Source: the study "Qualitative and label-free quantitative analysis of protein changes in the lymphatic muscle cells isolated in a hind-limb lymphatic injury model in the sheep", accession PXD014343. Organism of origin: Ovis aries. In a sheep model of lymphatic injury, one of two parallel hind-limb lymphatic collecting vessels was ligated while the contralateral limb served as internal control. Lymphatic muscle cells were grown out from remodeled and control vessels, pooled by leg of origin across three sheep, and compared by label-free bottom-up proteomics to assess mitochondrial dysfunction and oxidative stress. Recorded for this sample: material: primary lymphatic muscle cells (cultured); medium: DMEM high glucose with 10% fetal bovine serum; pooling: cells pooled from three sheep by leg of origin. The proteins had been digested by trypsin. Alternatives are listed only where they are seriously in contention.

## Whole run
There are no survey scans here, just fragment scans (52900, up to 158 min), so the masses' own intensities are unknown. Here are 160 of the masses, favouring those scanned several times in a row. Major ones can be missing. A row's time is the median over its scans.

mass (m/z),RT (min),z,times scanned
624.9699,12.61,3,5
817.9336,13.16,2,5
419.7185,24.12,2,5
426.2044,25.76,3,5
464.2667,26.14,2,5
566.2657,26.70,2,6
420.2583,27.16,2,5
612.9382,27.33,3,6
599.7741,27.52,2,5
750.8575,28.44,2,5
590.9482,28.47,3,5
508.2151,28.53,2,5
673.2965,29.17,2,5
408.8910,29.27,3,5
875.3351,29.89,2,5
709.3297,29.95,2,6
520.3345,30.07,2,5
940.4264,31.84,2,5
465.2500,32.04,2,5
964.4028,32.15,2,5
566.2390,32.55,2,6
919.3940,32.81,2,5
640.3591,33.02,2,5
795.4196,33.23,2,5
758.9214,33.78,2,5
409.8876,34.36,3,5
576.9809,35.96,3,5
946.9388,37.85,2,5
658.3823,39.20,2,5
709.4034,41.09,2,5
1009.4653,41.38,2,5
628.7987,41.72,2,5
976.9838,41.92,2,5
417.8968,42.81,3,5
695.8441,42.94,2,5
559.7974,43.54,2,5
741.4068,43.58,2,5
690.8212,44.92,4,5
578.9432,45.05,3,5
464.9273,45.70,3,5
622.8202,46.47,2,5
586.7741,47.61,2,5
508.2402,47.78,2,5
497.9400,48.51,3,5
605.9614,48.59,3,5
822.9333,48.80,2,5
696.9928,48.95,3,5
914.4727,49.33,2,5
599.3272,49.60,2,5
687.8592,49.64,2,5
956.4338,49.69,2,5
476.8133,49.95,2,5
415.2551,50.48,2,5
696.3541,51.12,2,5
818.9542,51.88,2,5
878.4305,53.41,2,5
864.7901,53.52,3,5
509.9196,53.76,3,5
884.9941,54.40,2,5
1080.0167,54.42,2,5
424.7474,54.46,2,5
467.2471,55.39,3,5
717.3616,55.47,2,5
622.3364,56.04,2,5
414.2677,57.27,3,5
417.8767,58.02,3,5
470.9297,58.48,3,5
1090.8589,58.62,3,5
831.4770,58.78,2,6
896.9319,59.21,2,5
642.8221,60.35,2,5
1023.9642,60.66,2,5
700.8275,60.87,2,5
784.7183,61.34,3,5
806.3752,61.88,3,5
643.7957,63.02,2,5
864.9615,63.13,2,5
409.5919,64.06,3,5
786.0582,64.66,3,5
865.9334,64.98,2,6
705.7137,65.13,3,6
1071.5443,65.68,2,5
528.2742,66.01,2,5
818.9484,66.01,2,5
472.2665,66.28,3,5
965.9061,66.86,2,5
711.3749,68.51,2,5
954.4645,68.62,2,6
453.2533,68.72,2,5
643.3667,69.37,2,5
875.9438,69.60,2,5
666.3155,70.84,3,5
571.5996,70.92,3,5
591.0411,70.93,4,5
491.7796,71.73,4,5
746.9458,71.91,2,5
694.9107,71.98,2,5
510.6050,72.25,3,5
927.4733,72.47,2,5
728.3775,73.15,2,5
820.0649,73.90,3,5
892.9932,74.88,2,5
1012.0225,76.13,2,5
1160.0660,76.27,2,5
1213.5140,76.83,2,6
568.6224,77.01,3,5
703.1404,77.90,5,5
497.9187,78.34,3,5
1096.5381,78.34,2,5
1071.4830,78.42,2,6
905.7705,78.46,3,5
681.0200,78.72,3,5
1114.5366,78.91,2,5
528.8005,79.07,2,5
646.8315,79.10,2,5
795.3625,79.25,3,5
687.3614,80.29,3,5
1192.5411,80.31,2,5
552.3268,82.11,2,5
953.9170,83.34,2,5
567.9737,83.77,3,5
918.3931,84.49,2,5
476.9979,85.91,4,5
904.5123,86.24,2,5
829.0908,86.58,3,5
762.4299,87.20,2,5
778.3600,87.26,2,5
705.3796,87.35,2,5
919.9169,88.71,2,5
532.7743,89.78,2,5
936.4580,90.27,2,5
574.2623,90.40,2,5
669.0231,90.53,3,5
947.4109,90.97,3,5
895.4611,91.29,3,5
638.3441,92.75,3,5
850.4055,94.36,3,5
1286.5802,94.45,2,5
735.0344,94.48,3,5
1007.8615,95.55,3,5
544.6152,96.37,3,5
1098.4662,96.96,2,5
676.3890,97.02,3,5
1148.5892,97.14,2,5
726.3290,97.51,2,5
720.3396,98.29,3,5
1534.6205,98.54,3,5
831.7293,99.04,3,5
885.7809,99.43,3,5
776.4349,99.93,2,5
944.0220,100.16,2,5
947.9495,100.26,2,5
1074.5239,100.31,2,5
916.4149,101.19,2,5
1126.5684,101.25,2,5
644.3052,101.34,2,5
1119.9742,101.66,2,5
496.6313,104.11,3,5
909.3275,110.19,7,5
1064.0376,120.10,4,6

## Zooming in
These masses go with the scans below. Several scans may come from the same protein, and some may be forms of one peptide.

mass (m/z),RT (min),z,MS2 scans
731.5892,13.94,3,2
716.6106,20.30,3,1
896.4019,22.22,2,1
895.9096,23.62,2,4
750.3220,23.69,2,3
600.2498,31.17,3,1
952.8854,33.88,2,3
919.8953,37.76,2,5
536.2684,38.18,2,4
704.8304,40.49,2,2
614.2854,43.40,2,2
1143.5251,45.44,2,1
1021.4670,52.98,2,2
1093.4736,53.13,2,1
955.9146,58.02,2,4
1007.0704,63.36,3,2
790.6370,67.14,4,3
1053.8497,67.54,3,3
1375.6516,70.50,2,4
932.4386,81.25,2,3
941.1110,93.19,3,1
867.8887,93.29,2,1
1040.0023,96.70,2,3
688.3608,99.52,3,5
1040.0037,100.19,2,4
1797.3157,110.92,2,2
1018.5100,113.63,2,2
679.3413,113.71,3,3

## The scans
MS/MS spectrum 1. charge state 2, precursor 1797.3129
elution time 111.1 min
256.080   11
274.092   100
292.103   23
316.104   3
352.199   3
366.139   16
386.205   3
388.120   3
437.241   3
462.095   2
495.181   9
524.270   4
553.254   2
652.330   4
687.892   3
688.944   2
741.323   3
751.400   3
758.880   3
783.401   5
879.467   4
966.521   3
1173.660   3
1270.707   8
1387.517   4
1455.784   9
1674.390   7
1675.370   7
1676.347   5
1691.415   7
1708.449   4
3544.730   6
Annotation: none
Possible sequences: no confident match

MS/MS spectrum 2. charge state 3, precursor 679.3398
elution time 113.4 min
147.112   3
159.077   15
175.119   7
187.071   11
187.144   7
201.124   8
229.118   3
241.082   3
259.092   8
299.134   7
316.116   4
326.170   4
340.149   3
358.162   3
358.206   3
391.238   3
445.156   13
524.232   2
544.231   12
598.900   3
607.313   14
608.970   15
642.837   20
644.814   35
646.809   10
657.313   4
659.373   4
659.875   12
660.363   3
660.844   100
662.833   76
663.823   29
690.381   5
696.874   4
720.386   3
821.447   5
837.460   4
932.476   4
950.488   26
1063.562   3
Annotation:
* 950.488 = y8+
* 159.077 = a2+
* 607.313 = y5+
* 445.156 = b4+
* 544.231 = b5+
* 187.071 = b2+
* 821.447 = y7+
* 316.116 = b3+
* 932.476 = y8-H2O+
* 657.313 = b6+
* 147.112 = y1+
* 1063.562 = y9+
* 720.386 = y6+
* 358.162 = int EEV
* 340.149 = int EEV-H2O
* 391.238 = y3+
Possible sequences: {"DAEEVISQTIETITDMIK": "high"}

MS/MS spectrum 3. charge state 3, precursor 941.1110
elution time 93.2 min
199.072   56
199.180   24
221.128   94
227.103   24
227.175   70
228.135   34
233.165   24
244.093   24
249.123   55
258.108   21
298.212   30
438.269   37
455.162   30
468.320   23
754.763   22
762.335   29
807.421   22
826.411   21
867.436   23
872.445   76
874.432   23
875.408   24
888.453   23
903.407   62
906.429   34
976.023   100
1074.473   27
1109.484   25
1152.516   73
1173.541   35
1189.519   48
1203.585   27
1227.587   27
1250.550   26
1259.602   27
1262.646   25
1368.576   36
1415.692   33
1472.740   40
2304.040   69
Annotation: none
Possible sequences: not identified

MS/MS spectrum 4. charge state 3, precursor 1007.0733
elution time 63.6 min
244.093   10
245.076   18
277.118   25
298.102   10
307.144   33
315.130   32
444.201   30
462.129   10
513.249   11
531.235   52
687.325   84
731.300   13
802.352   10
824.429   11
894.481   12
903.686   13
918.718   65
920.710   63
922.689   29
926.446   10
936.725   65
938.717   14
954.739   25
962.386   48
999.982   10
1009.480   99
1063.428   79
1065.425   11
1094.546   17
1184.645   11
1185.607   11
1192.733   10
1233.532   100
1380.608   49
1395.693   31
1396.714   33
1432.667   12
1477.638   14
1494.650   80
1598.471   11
Annotation:
* 1233.532 = y11+
* 687.325 = y6+
* 1494.650 = y13+
* 1063.428 = y9+
* 531.235 = y4+
* 1380.608 = y12+
* 962.386 = y8+
* 307.144 = y2+
* 315.130 = b3+
* 444.201 = y3+
* 277.118 = int EF
* 245.076 = int DE
* 298.102 = b3-NH3+
* 462.129 = int N[Deamidated]GEC[Carbamidomethyl]
* 802.352 = y7+
* 244.093 = int QD
Possible sequences: {"AQDEFEC[Carbamidomethyl]AN[Deamidated]GEC[Carbamidomethyl]INFGLTC[Carbamidomethyl]DGVSHC[Carbamidomethyl]K": "low", "AQDEFEC[Carbamidomethyl]ANGEC[Carbamidomethyl]INFGLTC[Carbamidomethyl]DGVSHC[Carbamidomethyl]K via the M+1 peak": "very low"}

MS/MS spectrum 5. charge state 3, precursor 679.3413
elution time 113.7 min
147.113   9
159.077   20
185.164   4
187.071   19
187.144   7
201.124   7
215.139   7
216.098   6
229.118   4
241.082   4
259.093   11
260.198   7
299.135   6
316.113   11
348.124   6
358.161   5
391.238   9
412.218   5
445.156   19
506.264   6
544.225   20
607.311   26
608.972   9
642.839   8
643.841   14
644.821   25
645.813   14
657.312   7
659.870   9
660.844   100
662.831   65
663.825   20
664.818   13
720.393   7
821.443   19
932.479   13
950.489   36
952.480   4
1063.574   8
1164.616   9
The same precursor as scan 2 and at about the same time. Recurring here: scan 2's b6+, y1+, y3+, y5+, y6+, y7+, y8+ and y9+.
Annotation:
* 950.489 = y8+
* 607.311 = y5+
* 159.077 = a2+
* 544.225 = b5+
* 821.443 = y7+
* 187.071 = b2+
* 445.156 = b4+
* 932.479 = y8-H2O+
* 316.113 = b3+
* 259.093 = int EE
* 1164.616 = y10+
* 147.113 = y1+
* 391.238 = y3+
* 1063.574 = y9+
* 201.124 = int IS
* 215.139 = int TI
* 720.393 = y6+
* 187.144 = int TI-CO
* 657.312 = b6+
* 260.198 = y2+
* 348.124 = int TDM
* 216.098 = int SQ
* 506.264 = y4+
* 358.161 = int EEV
* 241.082 = int EE-H2O
* 952.480 = y17-NH3++
* 229.118 = int EV
Possible sequences: {"DAEEVISQTIETITDMIK": "high"}

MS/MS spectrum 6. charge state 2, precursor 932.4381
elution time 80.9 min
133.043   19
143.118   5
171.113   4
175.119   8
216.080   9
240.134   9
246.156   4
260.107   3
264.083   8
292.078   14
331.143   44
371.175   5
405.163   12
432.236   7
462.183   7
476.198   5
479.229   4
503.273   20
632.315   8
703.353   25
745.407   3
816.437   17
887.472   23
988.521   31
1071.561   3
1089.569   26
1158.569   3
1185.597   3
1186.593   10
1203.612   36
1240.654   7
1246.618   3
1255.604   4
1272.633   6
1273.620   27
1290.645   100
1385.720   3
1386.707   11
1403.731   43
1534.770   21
Annotation: none
Possible sequences: no reliable match

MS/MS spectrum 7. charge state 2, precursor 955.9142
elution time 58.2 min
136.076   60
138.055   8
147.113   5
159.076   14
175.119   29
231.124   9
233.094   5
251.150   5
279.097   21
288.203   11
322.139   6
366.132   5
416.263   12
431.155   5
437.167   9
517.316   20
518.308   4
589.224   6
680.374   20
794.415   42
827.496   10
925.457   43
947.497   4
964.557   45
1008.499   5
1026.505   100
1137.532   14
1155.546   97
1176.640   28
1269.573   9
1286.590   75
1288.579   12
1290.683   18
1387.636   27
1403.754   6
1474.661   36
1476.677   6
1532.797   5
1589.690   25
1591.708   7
Annotation:
* 1026.505 = y8+
* 1155.546 = y9+
* 1286.590 = y10+
* 136.076 = Imm-Y
* 925.457 = y7+
* 794.415 = y6+
* 1474.661 = y12+
* 175.119 = y1+
* 1387.636 = y11+
* 1589.690 = y13+
* 279.097 = int YD
* 680.374 = y5+
* 159.076 = b2+
* 1137.532 = y9-H2O+
* 416.263 = y3+
* 288.203 = y2+
* 437.167 = b4+
* 322.139 = b3+
* 1008.499 = y8-H2O+
* 366.132 = int YDS
* 233.094 = int TM
Possible sequences: {"SAYDSTMETMNYTQIR": "high"}

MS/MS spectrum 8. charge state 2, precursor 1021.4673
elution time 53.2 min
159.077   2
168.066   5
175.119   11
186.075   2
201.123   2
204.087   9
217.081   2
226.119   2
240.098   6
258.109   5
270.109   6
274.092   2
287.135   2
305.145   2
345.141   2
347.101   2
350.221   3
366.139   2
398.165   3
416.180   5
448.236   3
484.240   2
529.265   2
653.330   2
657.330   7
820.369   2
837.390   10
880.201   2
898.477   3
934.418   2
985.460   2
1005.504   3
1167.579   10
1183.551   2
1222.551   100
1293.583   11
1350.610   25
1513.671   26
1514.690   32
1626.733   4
Annotation:
* 1222.551 = y10+
* 1513.671 = y13+
* 1350.610 = y12+
* 175.119 = y1+
* 1293.583 = y11+
* 837.390 = y6+
* 270.109 = b3-H2O+
* 240.098 = int EQ-H2O
* 416.180 = b4+
* 258.109 = int EQ
* 1626.733 = y14+
* 398.165 = b4-H2O+
* 448.236 = y3+
* 529.265 = b5+
* 934.418 = y7-NH3+
* 345.141 = int SEQ
* 217.081 = int SE
* 226.119 = int GAP
* 820.369 = b8+
* 159.077 = b2+
Possible sequences: {"ASEQIYGAPSSNPYEC[Carbamidomethyl]LR": "high"}

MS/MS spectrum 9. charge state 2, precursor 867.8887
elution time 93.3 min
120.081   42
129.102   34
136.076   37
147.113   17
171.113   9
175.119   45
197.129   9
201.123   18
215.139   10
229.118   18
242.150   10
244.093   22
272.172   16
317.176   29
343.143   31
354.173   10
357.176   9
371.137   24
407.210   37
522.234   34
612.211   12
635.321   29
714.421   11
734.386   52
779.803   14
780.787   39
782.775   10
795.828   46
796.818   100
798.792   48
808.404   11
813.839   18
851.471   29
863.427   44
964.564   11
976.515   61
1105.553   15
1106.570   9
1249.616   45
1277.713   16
Annotation:
* 976.515 = y8+
* 734.386 = y6+
* 175.119 = y1+
* 1249.616 = y11+
* 863.427 = y7+
* 407.210 = y3+
* 522.234 = y4+
* 343.143 = a3+
* 635.321 = y5+
* 371.137 = b3+
* 1105.553 = y9+
* 612.211 = b6-H2O+
Possible sequences: {"C[Carbamidomethyl]N[Ammonia-loss]LDGSELEVIDTMR": "medium"}

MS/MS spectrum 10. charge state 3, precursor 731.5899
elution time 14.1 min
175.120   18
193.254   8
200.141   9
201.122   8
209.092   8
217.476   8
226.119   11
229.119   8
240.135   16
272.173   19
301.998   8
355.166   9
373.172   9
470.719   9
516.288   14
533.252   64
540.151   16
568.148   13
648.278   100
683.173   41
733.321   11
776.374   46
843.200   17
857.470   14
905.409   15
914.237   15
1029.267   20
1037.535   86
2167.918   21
Annotation:
* 648.278 = y5+
* 533.252 = y4+
* 776.374 = y6+
* 683.173 = b6+
* 1029.267 = b9+
* 272.173 = y2+
* 175.120 = y1+
* 843.200 = b7+
* 540.151 = a5+
* 914.237 = b8+
* 905.409 = y7+
* 568.148 = b5+
* 373.172 = int DEK
Possible sequences: {"C[Pyro-carbamidomethyl]DGDHDC[Carbamidomethyl]ADGSDEKDC[Carbamidomethyl]TPR": "medium"}

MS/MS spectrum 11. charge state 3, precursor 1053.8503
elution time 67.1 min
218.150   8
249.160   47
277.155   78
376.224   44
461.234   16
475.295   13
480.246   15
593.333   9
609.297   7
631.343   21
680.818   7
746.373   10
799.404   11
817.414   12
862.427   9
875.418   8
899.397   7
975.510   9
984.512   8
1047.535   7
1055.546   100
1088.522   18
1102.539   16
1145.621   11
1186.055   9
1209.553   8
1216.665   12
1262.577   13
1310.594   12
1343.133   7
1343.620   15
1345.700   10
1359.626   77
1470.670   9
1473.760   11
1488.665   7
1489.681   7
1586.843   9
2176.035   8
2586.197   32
Annotation:
* 277.155 = b2+
* 1359.626 = y13+
* 249.160 = a2+
* 376.224 = b3+
* 2586.197 = y24+
* 631.343 = y6+
* 1088.522 = y20++
* 461.234 = y4+
* 1102.539 = y11+
* 1262.577 = y12+
* 475.295 = b4+
* 746.373 = y7+
* 1470.670 = y14-H2O+
* 218.150 = y2+
* 2176.035 = y20+
* 984.512 = b9+
* 875.418 = y8+
* 1489.681 = y14+ M+1
* 1343.133 = y25++
* 1488.665 = y14+
Possible sequences: {"YLVVVTDGHPLEGYKEPC[Carbamidomethyl]GGLEDAVNEAK": "high"}

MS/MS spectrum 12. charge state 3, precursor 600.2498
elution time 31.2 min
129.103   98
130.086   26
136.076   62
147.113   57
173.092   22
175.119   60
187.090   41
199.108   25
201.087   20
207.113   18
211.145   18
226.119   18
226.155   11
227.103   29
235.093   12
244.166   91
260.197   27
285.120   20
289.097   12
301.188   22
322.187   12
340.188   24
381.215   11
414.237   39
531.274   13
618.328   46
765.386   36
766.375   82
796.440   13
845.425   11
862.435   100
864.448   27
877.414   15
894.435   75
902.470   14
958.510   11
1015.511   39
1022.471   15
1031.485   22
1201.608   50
Annotation:
* 862.435 = y8+
* 175.119 = y1+
* 765.386 = y7+
* 1022.471 = y9+
* 531.274 = y5+
* 235.093 = a2+
Possible sequences: {"MMPEC[Carbamidomethyl]QC[Carbamidomethyl]PPHMAGPR": "fairly high"}

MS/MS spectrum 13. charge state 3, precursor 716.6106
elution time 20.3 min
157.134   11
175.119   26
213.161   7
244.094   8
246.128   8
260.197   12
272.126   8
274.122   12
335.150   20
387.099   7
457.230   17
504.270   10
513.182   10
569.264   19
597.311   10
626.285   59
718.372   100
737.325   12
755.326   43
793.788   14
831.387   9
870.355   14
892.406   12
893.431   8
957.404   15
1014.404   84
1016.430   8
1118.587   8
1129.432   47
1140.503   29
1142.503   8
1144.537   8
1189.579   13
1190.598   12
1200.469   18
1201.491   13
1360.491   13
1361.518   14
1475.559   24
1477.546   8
Annotation:
* 1014.404 = y9+
* 626.285 = y5+
* 1129.432 = y10+
* 755.326 = y6+
* 175.119 = y1+
* 335.150 = y2+
* 569.264 = y4+
* 1200.469 = y11+
* 793.788 = y14-NH3++
* 870.355 = y7+
* 1360.491 = y12+
* 274.122 = b2+
* 246.128 = a2+
* 244.094 = int QD
* 272.126 = int N[Deamidated]GV
Possible sequences: {"LC[Carbamidomethyl]N[Deamidated]GVQDC[Carbamidomethyl]ADGSDEGPHC[Carbamidomethyl]R": "fairly high"}

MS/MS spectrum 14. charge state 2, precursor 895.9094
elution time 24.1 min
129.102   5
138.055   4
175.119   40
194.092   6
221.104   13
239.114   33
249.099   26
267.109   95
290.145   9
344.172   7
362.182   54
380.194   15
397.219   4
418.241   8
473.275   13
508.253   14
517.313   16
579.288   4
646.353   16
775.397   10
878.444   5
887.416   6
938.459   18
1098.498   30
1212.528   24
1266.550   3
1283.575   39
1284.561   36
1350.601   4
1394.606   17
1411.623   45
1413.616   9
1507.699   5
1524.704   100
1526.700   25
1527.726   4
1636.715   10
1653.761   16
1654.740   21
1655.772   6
Annotation:
* 1524.704 = y12+
* 267.109 = b2+
* 362.182 = b3-H2O+
* 1411.623 = y11+
* 175.119 = y1+
* 1283.575 = y10+
* 239.114 = a2+
* 1098.498 = y8+
* 249.099 = b2-H2O+
* 1212.528 = y9+
* 938.459 = y7+
* 1394.606 = y11-NH3+
* 1653.761 = y13+
* 646.353 = y5+
* 517.313 = y4+
* 380.194 = b3+
* 508.253 = b4+
* 1636.715 = y13-NH3+
* 775.397 = y6+
* 290.145 = y2+
* 418.241 = y3+
* 1507.699 = y12-NH3+
* 579.288 = b5+
* 1266.550 = y10-NH3+
Possible sequences: {"HELQANC[Carbamidomethyl]YEEVKDR": "high"}

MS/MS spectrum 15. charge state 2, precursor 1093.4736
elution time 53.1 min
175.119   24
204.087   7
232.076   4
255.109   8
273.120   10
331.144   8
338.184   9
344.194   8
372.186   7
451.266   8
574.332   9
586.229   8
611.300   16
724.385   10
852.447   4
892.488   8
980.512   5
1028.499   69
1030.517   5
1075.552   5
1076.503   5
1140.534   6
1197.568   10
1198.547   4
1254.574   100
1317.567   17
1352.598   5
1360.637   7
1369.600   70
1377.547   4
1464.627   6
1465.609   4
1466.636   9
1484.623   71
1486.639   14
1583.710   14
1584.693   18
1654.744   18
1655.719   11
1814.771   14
Annotation:
* 1254.574 = y10+
* 1484.623 = y12+
* 1369.600 = y11+
* 175.119 = y1+
* 1654.744 = y14+
* 611.300 = y4+
* 1583.710 = y13+
* 1814.771 = y15+
* 1197.568 = y9+
* 724.385 = y5+
* 273.120 = b3+
* 338.184 = y2+
* 1466.636 = y12-H2O+
* 331.144 = int VC[Carbamidomethyl]A
* 344.194 = a4+
* 255.109 = b3-H2O+
* 451.266 = y3+
* 586.229 = b6-NH3+
* 372.186 = b4+
* 1140.534 = y8+
* 980.512 = y7+
* 1352.598 = y11-NH3+
* 852.447 = y6+
* 232.076 = int C[Carbamidomethyl]A
Possible sequences: {"GTNVC[Carbamidomethyl]AVDN[Deamidated]GGC[Carbamidomethyl]QQLC[Carbamidomethyl]LYR": "high"}

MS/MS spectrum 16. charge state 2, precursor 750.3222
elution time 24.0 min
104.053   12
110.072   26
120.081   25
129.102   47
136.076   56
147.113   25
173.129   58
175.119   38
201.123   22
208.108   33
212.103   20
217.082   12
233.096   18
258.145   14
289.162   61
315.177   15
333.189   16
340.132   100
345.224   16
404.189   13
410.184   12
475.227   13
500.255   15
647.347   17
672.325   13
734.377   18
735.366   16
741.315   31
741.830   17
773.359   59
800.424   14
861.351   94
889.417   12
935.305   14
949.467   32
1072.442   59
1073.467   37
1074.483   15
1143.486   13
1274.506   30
Annotation:
* 340.132 = b3-NH3+
* 861.351 = y8+
* 289.162 = y3+
* 1072.442 = y10+
* 175.119 = y1+
* 208.108 = b2-H2O+
* 741.315 = precursor-H2O++
* 212.103 = int PN
* 475.227 = y5+
* 1143.486 = y11+
* 404.189 = y4+
* 104.053 = Imm-M
* 410.184 = b4-H2O+
Possible sequences: {"QPMAPNPC[Carbamidomethyl]EAN[Deamidated]GGR": "high"}

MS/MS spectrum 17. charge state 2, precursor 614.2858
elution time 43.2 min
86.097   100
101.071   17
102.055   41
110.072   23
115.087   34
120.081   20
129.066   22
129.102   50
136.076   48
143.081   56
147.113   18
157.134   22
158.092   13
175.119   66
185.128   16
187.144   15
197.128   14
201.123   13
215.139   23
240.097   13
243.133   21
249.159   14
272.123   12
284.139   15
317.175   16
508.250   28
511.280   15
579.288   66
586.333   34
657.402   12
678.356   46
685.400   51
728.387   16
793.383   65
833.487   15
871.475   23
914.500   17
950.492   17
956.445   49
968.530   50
Annotation:
* 175.119 = y1+
* 579.288 = y5+
* 793.383 = y7+
* 143.081 = b2+
* 956.445 = y8+
* 136.076 = Imm-Y
* 678.356 = y6+
* 102.055 = Imm-E
* 115.087 = a2+
* 508.250 = y4+
* 120.081 = Imm-F
* 158.092 = y1-NH3+
* 272.123 = b3+
Possible sequences: {"AAEYDVAFGER": "high"}

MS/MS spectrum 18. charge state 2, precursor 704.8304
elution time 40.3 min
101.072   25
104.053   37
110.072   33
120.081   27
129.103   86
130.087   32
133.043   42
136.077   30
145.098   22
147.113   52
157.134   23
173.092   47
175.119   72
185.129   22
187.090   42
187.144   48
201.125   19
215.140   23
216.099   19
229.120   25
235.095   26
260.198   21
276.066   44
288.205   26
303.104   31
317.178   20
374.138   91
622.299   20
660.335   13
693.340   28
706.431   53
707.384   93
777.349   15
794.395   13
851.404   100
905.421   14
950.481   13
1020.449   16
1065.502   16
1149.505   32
Annotation:
* 129.103 = y1-H2O+
* 147.113 = y1+
* 173.092 = b2+
* 133.043 = Imm-C(cam)
* 130.087 = y1-NH3+
* 101.072 = Imm-Q
* 145.098 = a2+
* 777.349 = y6+
Possible sequences: {"TAVSC[Carbamidomethyl]LSQNDWK": "medium"}

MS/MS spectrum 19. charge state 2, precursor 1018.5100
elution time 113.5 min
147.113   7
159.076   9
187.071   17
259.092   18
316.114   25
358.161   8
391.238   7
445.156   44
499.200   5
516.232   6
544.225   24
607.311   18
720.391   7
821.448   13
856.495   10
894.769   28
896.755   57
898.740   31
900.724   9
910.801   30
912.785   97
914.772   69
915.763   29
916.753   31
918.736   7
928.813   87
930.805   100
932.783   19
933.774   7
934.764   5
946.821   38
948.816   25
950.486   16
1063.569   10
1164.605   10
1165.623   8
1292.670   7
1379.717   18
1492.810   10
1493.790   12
Same neutral mass as scan 5, in a different charge state and at about the same time. Shared peaks include scan 5's b5+, y1+, y3+, y5+, y6+, y7+, y8+ and y9+.
Annotation:
* 445.156 = b4+
* 316.114 = b3+
* 544.225 = b5+
* 607.311 = y5+
* 1379.717 = y12+
* 187.071 = b2+
* 950.486 = y8+
* 821.448 = y7+
* 1063.569 = y9+
* 159.076 = a2+
* 358.161 = int EEV
* 391.238 = y3+
* 720.391 = y6+
* 1292.670 = y11+
* 147.113 = y1+
* 516.232 = a5+
Possible sequences: {"DAEEVISQTIETITDMIK": "high"}

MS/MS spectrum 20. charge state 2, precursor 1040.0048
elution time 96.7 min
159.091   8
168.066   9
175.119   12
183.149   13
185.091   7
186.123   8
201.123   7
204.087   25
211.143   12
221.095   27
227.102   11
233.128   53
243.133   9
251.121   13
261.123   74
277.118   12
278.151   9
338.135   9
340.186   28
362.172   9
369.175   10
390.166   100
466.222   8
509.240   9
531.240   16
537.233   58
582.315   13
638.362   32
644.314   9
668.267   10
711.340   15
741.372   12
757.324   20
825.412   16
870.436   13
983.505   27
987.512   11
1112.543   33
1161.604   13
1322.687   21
Annotation:
* 1112.543 = b10+
* 221.095 = y2+
* 983.505 = b9+
* 1322.687 = b12+
* 757.324 = b7+
* 531.240 = b5+
Possible sequences: {"TDGKEPELLEPIPYEFMA": "fairly high"}

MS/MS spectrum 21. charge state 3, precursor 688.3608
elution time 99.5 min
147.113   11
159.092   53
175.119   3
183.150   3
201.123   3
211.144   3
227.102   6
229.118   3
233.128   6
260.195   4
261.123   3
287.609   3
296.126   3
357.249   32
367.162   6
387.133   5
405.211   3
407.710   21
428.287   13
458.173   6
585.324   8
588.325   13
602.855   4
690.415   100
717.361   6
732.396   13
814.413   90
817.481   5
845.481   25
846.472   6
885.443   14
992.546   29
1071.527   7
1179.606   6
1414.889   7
Annotation:
* 814.413 = y7+
* 159.092 = Imm-W
* 357.249 = y3+
* 992.546 = b8+
* 845.481 = b7+
* 407.710 = y7++
* 885.443 = y8+
* 732.396 = b6+
* 428.287 = y4+
* 588.325 = y5+
* 147.113 = y1+
* 585.324 = b5+
* 1071.527 = y9+
* 458.173 = int APEC[Carbamidomethyl]
* 717.361 = y6+
* 227.102 = int PE
* 387.133 = int PEC[Carbamidomethyl]
* 817.481 = a7+
* 260.195 = y2+
* 201.123 = int DL-CO
* 183.150 = int PL-CO
* 211.144 = int PL
* 229.118 = int DL
Possible sequences: {"KEDLVFIFWAPEC[Carbamidomethyl]APLK": "high"}

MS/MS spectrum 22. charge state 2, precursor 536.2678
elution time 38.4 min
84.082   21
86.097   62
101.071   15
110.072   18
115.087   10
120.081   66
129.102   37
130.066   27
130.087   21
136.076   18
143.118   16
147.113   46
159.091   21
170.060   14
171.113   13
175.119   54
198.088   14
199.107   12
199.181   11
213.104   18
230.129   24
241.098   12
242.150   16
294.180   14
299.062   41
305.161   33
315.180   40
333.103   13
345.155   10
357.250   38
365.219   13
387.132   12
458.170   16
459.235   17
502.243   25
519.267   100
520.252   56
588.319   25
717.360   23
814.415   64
Compared with scan 21, the neutral mass is about 991.54 Da lighter. Recurring here: that scan's y1+, y3+, y5+, y6+ and y7+.
Annotation:
* 814.415 = y7+
* 86.097 = Imm-L/I
* 147.113 = y1+
* 357.250 = y3+
* 129.102 = y1-H2O+
* 588.319 = y5+
* 230.129 = a2+
* 717.360 = y6+
* 130.087 = y1-NH3+
* 84.082 = Imm-K-NH3
* 159.091 = Imm-W
* 458.170 = int APEC[Carbamidomethyl]
* 387.132 = int PEC[Carbamidomethyl]
Possible sequences: {"WAPEC[Carbamidomethyl]APLK": "high"}

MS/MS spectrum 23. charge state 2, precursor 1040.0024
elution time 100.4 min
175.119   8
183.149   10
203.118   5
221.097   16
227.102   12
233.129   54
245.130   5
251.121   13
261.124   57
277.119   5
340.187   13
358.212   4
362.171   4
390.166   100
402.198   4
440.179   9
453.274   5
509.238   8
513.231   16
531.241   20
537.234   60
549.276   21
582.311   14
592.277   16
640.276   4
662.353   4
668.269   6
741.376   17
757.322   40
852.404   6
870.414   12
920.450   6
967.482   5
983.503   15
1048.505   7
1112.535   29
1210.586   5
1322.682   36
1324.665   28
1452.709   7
Same precursor as scan 20, but 4 min later. Recurring here: that scan's b5+, b7+, b9+, b10+, b12+ and y2+.
Annotation:
* 390.166 = int PYE
* 537.234 = int PYEF
* 757.322 = b7+
* 1322.682 = b12+
* 1112.535 = b10+
* 531.241 = b5+
* 221.097 = y2+
* 513.231 = b5-H2O+
* 983.503 = b9+
* 582.311 = int PELLE
* 340.187 = int PEL
* 870.414 = b8+
* 440.179 = int YEF
* 852.404 = b8-H2O+
* 453.274 = int PELL
* 402.198 = b4+
Possible sequences: {"TDGKEPELLEPIPYEFMA": "fairly high"}

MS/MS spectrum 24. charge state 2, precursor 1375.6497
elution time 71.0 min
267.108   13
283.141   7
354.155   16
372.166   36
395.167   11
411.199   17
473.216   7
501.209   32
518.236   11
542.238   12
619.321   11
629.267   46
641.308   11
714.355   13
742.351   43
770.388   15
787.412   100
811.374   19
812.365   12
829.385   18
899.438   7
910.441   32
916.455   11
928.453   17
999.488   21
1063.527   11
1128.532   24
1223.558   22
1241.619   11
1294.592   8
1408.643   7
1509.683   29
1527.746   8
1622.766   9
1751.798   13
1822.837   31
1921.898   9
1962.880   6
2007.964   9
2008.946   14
Annotation:
* 787.412 = y7+
* 629.267 = b5+
* 742.351 = b6+
* 372.166 = b3+
* 910.441 = b8-H2O+
* 501.209 = b4+
* 1822.837 = y16+
* 1509.683 = y13+
* 1128.532 = b10+
* 1223.558 = y10+
* 999.488 = b9+
* 811.374 = b7-H2O+
* 829.385 = b7+
* 411.199 = int PANQ
* 928.453 = b8+
* 354.155 = b3-H2O+
* 770.388 = y7-NH3+
* 2008.946 = y18+
* 714.355 = a6+
* 1751.798 = y15+
* 267.108 = int HE
* 542.238 = int PANQM
* 641.308 = int PANQMV
* 1241.619 = b11+
* 916.455 = y8+
* 619.321 = y5+
* 1063.527 = y9+
* 395.167 = int HEQ
* 1921.898 = y17+
* 1622.766 = y14+
* 1294.592 = y11+
* 1527.746 = b14+
* 283.141 = int PAN
* 473.216 = a4+
* 1408.643 = y12+
Possible sequences: {"AYHEQLSVAEITNAC[Carbamidomethyl]FEPANQMVK": "high"}

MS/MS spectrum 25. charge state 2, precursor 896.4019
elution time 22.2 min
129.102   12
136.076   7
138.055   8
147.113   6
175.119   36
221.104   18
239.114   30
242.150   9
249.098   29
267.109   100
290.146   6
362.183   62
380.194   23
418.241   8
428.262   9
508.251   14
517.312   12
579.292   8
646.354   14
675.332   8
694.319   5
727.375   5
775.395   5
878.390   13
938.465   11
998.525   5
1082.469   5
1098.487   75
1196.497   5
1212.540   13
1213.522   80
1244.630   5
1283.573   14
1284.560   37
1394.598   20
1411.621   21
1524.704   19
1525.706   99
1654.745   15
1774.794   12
Relative to scan 14, this peptide measures about 0.98 Da heavier. Recurring here: that scan's y1+, y2+, y3+, y4+, y5+, y6+, y7+ and y8+. Shifted by that mass: that scan's y9+ to 1213.522, y10+ to 1284.560, y12+ to 1525.706, y13+ to 1654.745.
Annotation:
* 267.109 = b2+
* 1525.706 = y12+
* 1213.522 = y9+
* 1098.487 = y8+
* 362.183 = b3-H2O+
* 1284.560 = y10+
* 175.119 = y1+
* 239.114 = a2+
* 249.098 = b2-H2O+
* 380.194 = b3+
* 1394.598 = y11-H2O+
* 1654.745 = y13+
* 646.354 = y5+
* 508.251 = b4+
* 517.312 = y4+
* 938.465 = y7+
* 242.150 = int LQ
* 579.292 = b5+
* 418.241 = y3+
* 136.076 = Imm-Y
* 290.146 = y2+
* 1196.497 = y9-NH3+
* 694.319 = b6+
* 775.395 = y6+
Possible sequences: {"HELQAN[Deamidated]C[Carbamidomethyl]YEEVKDR": "high"}

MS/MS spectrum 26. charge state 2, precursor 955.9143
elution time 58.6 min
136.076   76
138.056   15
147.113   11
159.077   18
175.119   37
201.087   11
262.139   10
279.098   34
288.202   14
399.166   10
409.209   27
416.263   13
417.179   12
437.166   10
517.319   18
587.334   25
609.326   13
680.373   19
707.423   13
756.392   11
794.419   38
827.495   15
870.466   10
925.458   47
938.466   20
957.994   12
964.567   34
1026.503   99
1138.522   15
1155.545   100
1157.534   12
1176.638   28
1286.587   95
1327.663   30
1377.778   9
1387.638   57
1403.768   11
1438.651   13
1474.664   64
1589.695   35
Same precursor as scan 7 and at about the same time. Recurring here: that scan's y6+, y7+, y8+, y9+, y10+, y11+, y12+ and y13+.
Annotation:
* 1155.545 = y9+
* 1026.503 = y8+
* 1286.587 = y10+
* 136.076 = Imm-Y
* 1474.664 = y12+
* 1387.638 = y11+
* 925.458 = y7+
* 794.419 = y6+
* 175.119 = y1+
* 1589.695 = y13+
* 279.098 = int YD
* 680.373 = y5+
* 159.077 = b2+
* 1138.522 = y9-NH3+
* 288.202 = y2+
* 416.263 = y3+
* 437.166 = b4+
Possible sequences: {"SAYDSTMETMNYTQIR": "high"}

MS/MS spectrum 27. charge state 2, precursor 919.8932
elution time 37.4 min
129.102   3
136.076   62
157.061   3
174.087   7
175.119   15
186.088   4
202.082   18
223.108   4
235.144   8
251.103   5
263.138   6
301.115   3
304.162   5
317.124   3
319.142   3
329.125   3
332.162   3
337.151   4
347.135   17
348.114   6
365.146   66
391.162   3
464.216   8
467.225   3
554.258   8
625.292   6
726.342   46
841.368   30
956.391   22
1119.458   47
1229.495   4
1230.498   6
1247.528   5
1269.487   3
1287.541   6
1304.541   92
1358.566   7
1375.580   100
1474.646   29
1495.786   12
Annotation:
* 1375.580 = y12+
* 1304.541 = y11+
* 365.146 = b3+
* 136.076 = Imm-Y
* 1119.458 = y9+
* 726.342 = y6+
* 841.368 = y7+
* 1474.646 = y13+
* 956.391 = y8+
* 202.082 = b2+
* 347.135 = b3-H2O+
* 175.119 = y1+
* 235.144 = int YV-CO
* 464.216 = b4+
* 554.258 = y4+
* 174.087 = a2+
* 625.292 = y5+
* 263.138 = int YV
* 1230.498 = y10-NH3+
* 1247.528 = y10+
* 251.103 = int SY
* 304.162 = y2+
* 223.108 = int SY-CO
* 186.088 = int GQ
* 337.151 = a3+
* 467.225 = y3+
Possible sequences: {"NSYVAGQYDDTASYER": "high"}

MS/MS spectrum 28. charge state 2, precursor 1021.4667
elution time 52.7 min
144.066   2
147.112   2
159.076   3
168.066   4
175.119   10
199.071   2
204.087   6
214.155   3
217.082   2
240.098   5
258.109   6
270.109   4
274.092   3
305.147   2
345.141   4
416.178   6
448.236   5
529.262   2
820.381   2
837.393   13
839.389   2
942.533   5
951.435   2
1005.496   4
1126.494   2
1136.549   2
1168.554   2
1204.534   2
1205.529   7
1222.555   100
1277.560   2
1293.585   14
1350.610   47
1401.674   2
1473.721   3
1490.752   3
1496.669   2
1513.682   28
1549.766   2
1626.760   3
Same precursor as scan 8. Shared peaks include scan 8's y1+, y3+, y6+, y10+, y11+, y12+, y13+ and y14+.
Annotation:
* 1222.555 = y10+
* 1350.610 = y12+
* 1513.682 = y13+
* 1293.585 = y11+
* 837.393 = y6+
* 175.119 = y1+
* 416.178 = b4+
* 258.109 = int EQ
* 448.236 = y3+
* 240.098 = int EQ-H2O
* 345.141 = int SEQ
* 270.109 = b3-H2O+
* 1626.760 = y14+
* 159.076 = b2+
* 1204.534 = y10-H2O+
* 820.381 = b8+
* 529.262 = b5+
* 199.071 = int SE-H2O
* 951.435 = y7+
* 217.082 = int SE
Possible sequences: {"ASEQIYGAPSSNPYEC[Carbamidomethyl]LR": "high"}

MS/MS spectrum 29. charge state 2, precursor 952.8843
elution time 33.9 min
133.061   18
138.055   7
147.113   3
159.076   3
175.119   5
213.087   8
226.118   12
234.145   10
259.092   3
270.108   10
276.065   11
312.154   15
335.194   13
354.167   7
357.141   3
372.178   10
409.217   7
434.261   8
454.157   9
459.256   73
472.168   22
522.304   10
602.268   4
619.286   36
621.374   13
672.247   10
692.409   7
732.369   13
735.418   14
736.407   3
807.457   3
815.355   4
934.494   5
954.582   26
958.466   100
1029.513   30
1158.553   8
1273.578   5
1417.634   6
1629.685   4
Annotation:
* 958.466 = y8+
* 459.256 = y4+
* 619.286 = y5+
* 1029.513 = y9+
* 472.168 = int PDGSD
* 732.369 = y6+
* 226.118 = int PQ
* 276.065 = b2+
* 234.145 = y2+
* 270.108 = int PDG
* 1158.553 = y10+
* 213.087 = int PD
* 1417.634 = y13+
* 1273.578 = y11+
* 602.268 = y5-NH3+
* 815.355 = y15++
* 147.113 = y1+
* 357.141 = int PDGS
Possible sequences: {"DC[Carbamidomethyl]PDGSDEAPEIC[Carbamidomethyl]PQSK": "high"}

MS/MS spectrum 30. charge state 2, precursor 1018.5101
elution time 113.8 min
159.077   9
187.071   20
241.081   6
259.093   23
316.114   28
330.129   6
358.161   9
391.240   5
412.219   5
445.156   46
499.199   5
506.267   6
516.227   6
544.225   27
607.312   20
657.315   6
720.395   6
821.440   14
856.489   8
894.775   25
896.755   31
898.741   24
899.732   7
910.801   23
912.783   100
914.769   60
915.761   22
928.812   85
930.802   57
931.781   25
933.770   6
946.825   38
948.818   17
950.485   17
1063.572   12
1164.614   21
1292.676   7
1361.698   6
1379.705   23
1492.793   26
Same precursor as scan 19 and at about the same time. The peaks in common include that scan's y3+, y5+, y6+, y7+, y8+, y9+, y11+ and y12+.
Annotation:
* 445.156 = b4+
* 316.114 = b3+
* 544.225 = b5+
* 1492.793 = y13+
* 1379.705 = y12+
* 1164.614 = y10+
* 187.071 = b2+
* 607.312 = y5+
* 950.485 = y8+
* 821.440 = y7+
* 1063.572 = y9+
* 358.161 = int EEV
* 159.077 = a2+
* 1292.676 = y11+
* 516.227 = a5+
* 506.267 = y4+
* 330.129 = int AEE
* 720.395 = y6+
* 1361.698 = y12-H2O+
* 657.315 = b6+
* 391.240 = y3+
Possible sequences: {"DAEEVISQTIETITDMIK": "high"}

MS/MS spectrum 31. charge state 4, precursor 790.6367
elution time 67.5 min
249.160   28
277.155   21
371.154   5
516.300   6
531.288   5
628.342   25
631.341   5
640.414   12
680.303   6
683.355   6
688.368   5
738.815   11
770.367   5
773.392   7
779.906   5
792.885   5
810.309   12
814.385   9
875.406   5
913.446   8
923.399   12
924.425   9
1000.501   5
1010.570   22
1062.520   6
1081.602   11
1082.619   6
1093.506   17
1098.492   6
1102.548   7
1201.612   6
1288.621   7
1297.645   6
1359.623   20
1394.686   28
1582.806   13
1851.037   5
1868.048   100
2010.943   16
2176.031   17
Same neutral mass as scan 11, in a different charge state and at about the same time. Shared peaks include that scan's b2+, y6+, y8+, y11+, y13+ and y20+.
Annotation:
* 249.160 = a2+
* 277.155 = b2+
* 1359.623 = y13+
* 2176.031 = y20+
* 1102.548 = y11+
* 680.303 = y13++
* 631.341 = y6+
* 688.368 = int PLEGYK
* 875.406 = y8+
Possible sequences: {"YLVVVTDGHPLEGYKEPC[Carbamidomethyl]GGLEDAVNEAK": "low"}

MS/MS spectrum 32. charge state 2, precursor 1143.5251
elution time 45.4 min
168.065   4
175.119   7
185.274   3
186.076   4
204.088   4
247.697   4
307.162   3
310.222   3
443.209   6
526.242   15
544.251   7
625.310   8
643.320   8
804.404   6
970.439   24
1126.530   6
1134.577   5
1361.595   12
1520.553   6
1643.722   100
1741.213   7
Annotation:
* 1643.722 = y14+
* 526.242 = b5-H2O+
* 1361.595 = y11+
* 625.310 = b6-H2O+
* 643.320 = b6+
* 175.119 = y1+
* 544.251 = b5+
* 804.404 = y6+
Possible sequences: {"TGFHTVPGQPGC[Carbamidomethyl]QDINEC[Carbamidomethyl]LR": "fairly high"}

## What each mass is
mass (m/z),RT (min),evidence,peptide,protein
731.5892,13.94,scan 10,C[Pyro-carbamidomethyl]DGDHDC[Carbamidomethyl]ADGSDEKDC[Carbamidomethyl]TPR (uncertain),"Prolow-density lipoprotein receptor-related protein 1 (A0A836AL69), if the peptide is right"
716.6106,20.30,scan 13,LC[Carbamidomethyl]N[Deamidated]GVQDC[Carbamidomethyl]ADGSDEGPHC[Carbamidomethyl]R,Prolow-density lipoprotein receptor-related protein 1 (A0A836AL69)
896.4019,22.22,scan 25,HELQAN[Deamidated]C[Carbamidomethyl]YEEVKDR,CFL1
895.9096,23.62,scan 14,HELQANC[Carbamidomethyl]YEEVKDR,CFL1
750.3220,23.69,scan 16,QPMAPNPC[Carbamidomethyl]EAN[Deamidated]GGR,Prolow-density lipoprotein receptor-related protein 1 (A0A836AL69)
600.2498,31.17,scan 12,MMPEC[Carbamidomethyl]QC[Carbamidomethyl]PPHMAGPR,Prolow-density lipoprotein receptor-related protein 1 (A0A836AL69)
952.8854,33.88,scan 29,DC[Carbamidomethyl]PDGSDEAPEIC[Carbamidomethyl]PQSK,Prolow-density lipoprotein receptor-related protein 1 (A0A836AL69)
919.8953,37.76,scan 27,NSYVAGQYDDTASYER,G6PD
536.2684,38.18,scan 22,WAPEC[Carbamidomethyl]APLK,CFL1
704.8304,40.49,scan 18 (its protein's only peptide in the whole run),TAVSC[Carbamidomethyl]LSQNDWK (uncertain),"Uncharacterized protein (A0A6P3YH46), if the peptide is right (rests on one peptide)"
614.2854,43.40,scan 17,AAEYDVAFGER,Collagen alpha-1(VI) chain (A0A836AQS6)
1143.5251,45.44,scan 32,TGFHTVPGQPGC[Carbamidomethyl]QDINEC[Carbamidomethyl]LR,Prolow-density lipoprotein receptor-related protein 1 (A0A836AL69)
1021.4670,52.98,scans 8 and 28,ASEQIYGAPSSNPYEC[Carbamidomethyl]LR,Dynactin subunit 1 (A0A836D4S0)
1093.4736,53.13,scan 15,GTNVC[Carbamidomethyl]AVDN[Deamidated]GGC[Carbamidomethyl]QQLC[Carbamidomethyl]LYR,Prolow-density lipoprotein receptor-related protein 1 (A0A836AL69)
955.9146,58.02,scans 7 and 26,SAYDSTMETMNYTQIR,ACLY
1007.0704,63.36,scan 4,AQDEFEC[Carbamidomethyl]AN[Deamidated]GEC[Carbamidomethyl]INFGLTC[Carbamidomethyl]DGVSHC[Carbamidomethyl]K (uncertain),Prolow-density lipoprotein receptor-related protein 1 (A0A836AL69)
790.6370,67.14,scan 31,YLVVVTDGHPLEGYKEPC[Carbamidomethyl]GGLEDAVNEAK (uncertain),"Collagen alpha-1(VI) chain (A0A836AQS6), if the peptide is right"
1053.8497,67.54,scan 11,YLVVVTDGHPLEGYKEPC[Carbamidomethyl]GGLEDAVNEAK,Collagen alpha-1(VI) chain (A0A836AQS6)
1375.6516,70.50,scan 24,AYHEQLSVAEITNAC[Carbamidomethyl]FEPANQMVK,TUBA1B
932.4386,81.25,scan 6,unassigned,-
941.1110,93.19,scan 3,unassigned,-
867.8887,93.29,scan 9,C[Carbamidomethyl]N[Ammonia-loss]LDGSELEVIDTMR (uncertain),"Prolow-density lipoprotein receptor-related protein 1 (A0A836AL69), if the peptide is right"
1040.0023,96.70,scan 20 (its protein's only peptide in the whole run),TDGKEPELLEPIPYEFMA,Uncharacterized protein (A0AC11BBZ3) (rests on one peptide)
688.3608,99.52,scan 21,KEDLVFIFWAPEC[Carbamidomethyl]APLK,CFL1
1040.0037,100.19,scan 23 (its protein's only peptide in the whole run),TDGKEPELLEPIPYEFMA,Uncharacterized protein (A0AC11BBZ3) (rests on one peptide)
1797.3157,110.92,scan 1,unassigned,-
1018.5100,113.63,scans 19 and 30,DAEEVISQTIETITDMIK,Collagen alpha-1(VI) chain (A0A836AQS6)
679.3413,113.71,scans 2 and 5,DAEEVISQTIETITDMIK,Collagen alpha-1(VI) chain (A0A836AQS6)

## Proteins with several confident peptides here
- Scans 2, 5, 11, 17, 19 and 30: 3 peptides of Collagen alpha-1(VI) chain (JEQ12_001909, A0A836AQS6). These scans cover residues 152-180, 223-240 and 999-1009 of its 1036 residues. Scan 31 may belong here too.
- Scans 4, 12, 13, 15, 16, 29 and 32: 7 peptides of Prolow-density lipoprotein receptor-related protein 1 (JEQ12_014575, A0A836AL69). These scans cover residues 52-68, 91-109, 1533-1546, 2155-2173, 2526-2551, 3813-3832 and 4395-4409 of its 4546 residues. Scans 9 and 10 may belong here too.
- Scans 14, 21, 22 and 25: 3 peptides of Cofilin-1 (CFL1, Q6B7M7). These scans cover residues 96-112 and 133-146 of its 166 residues.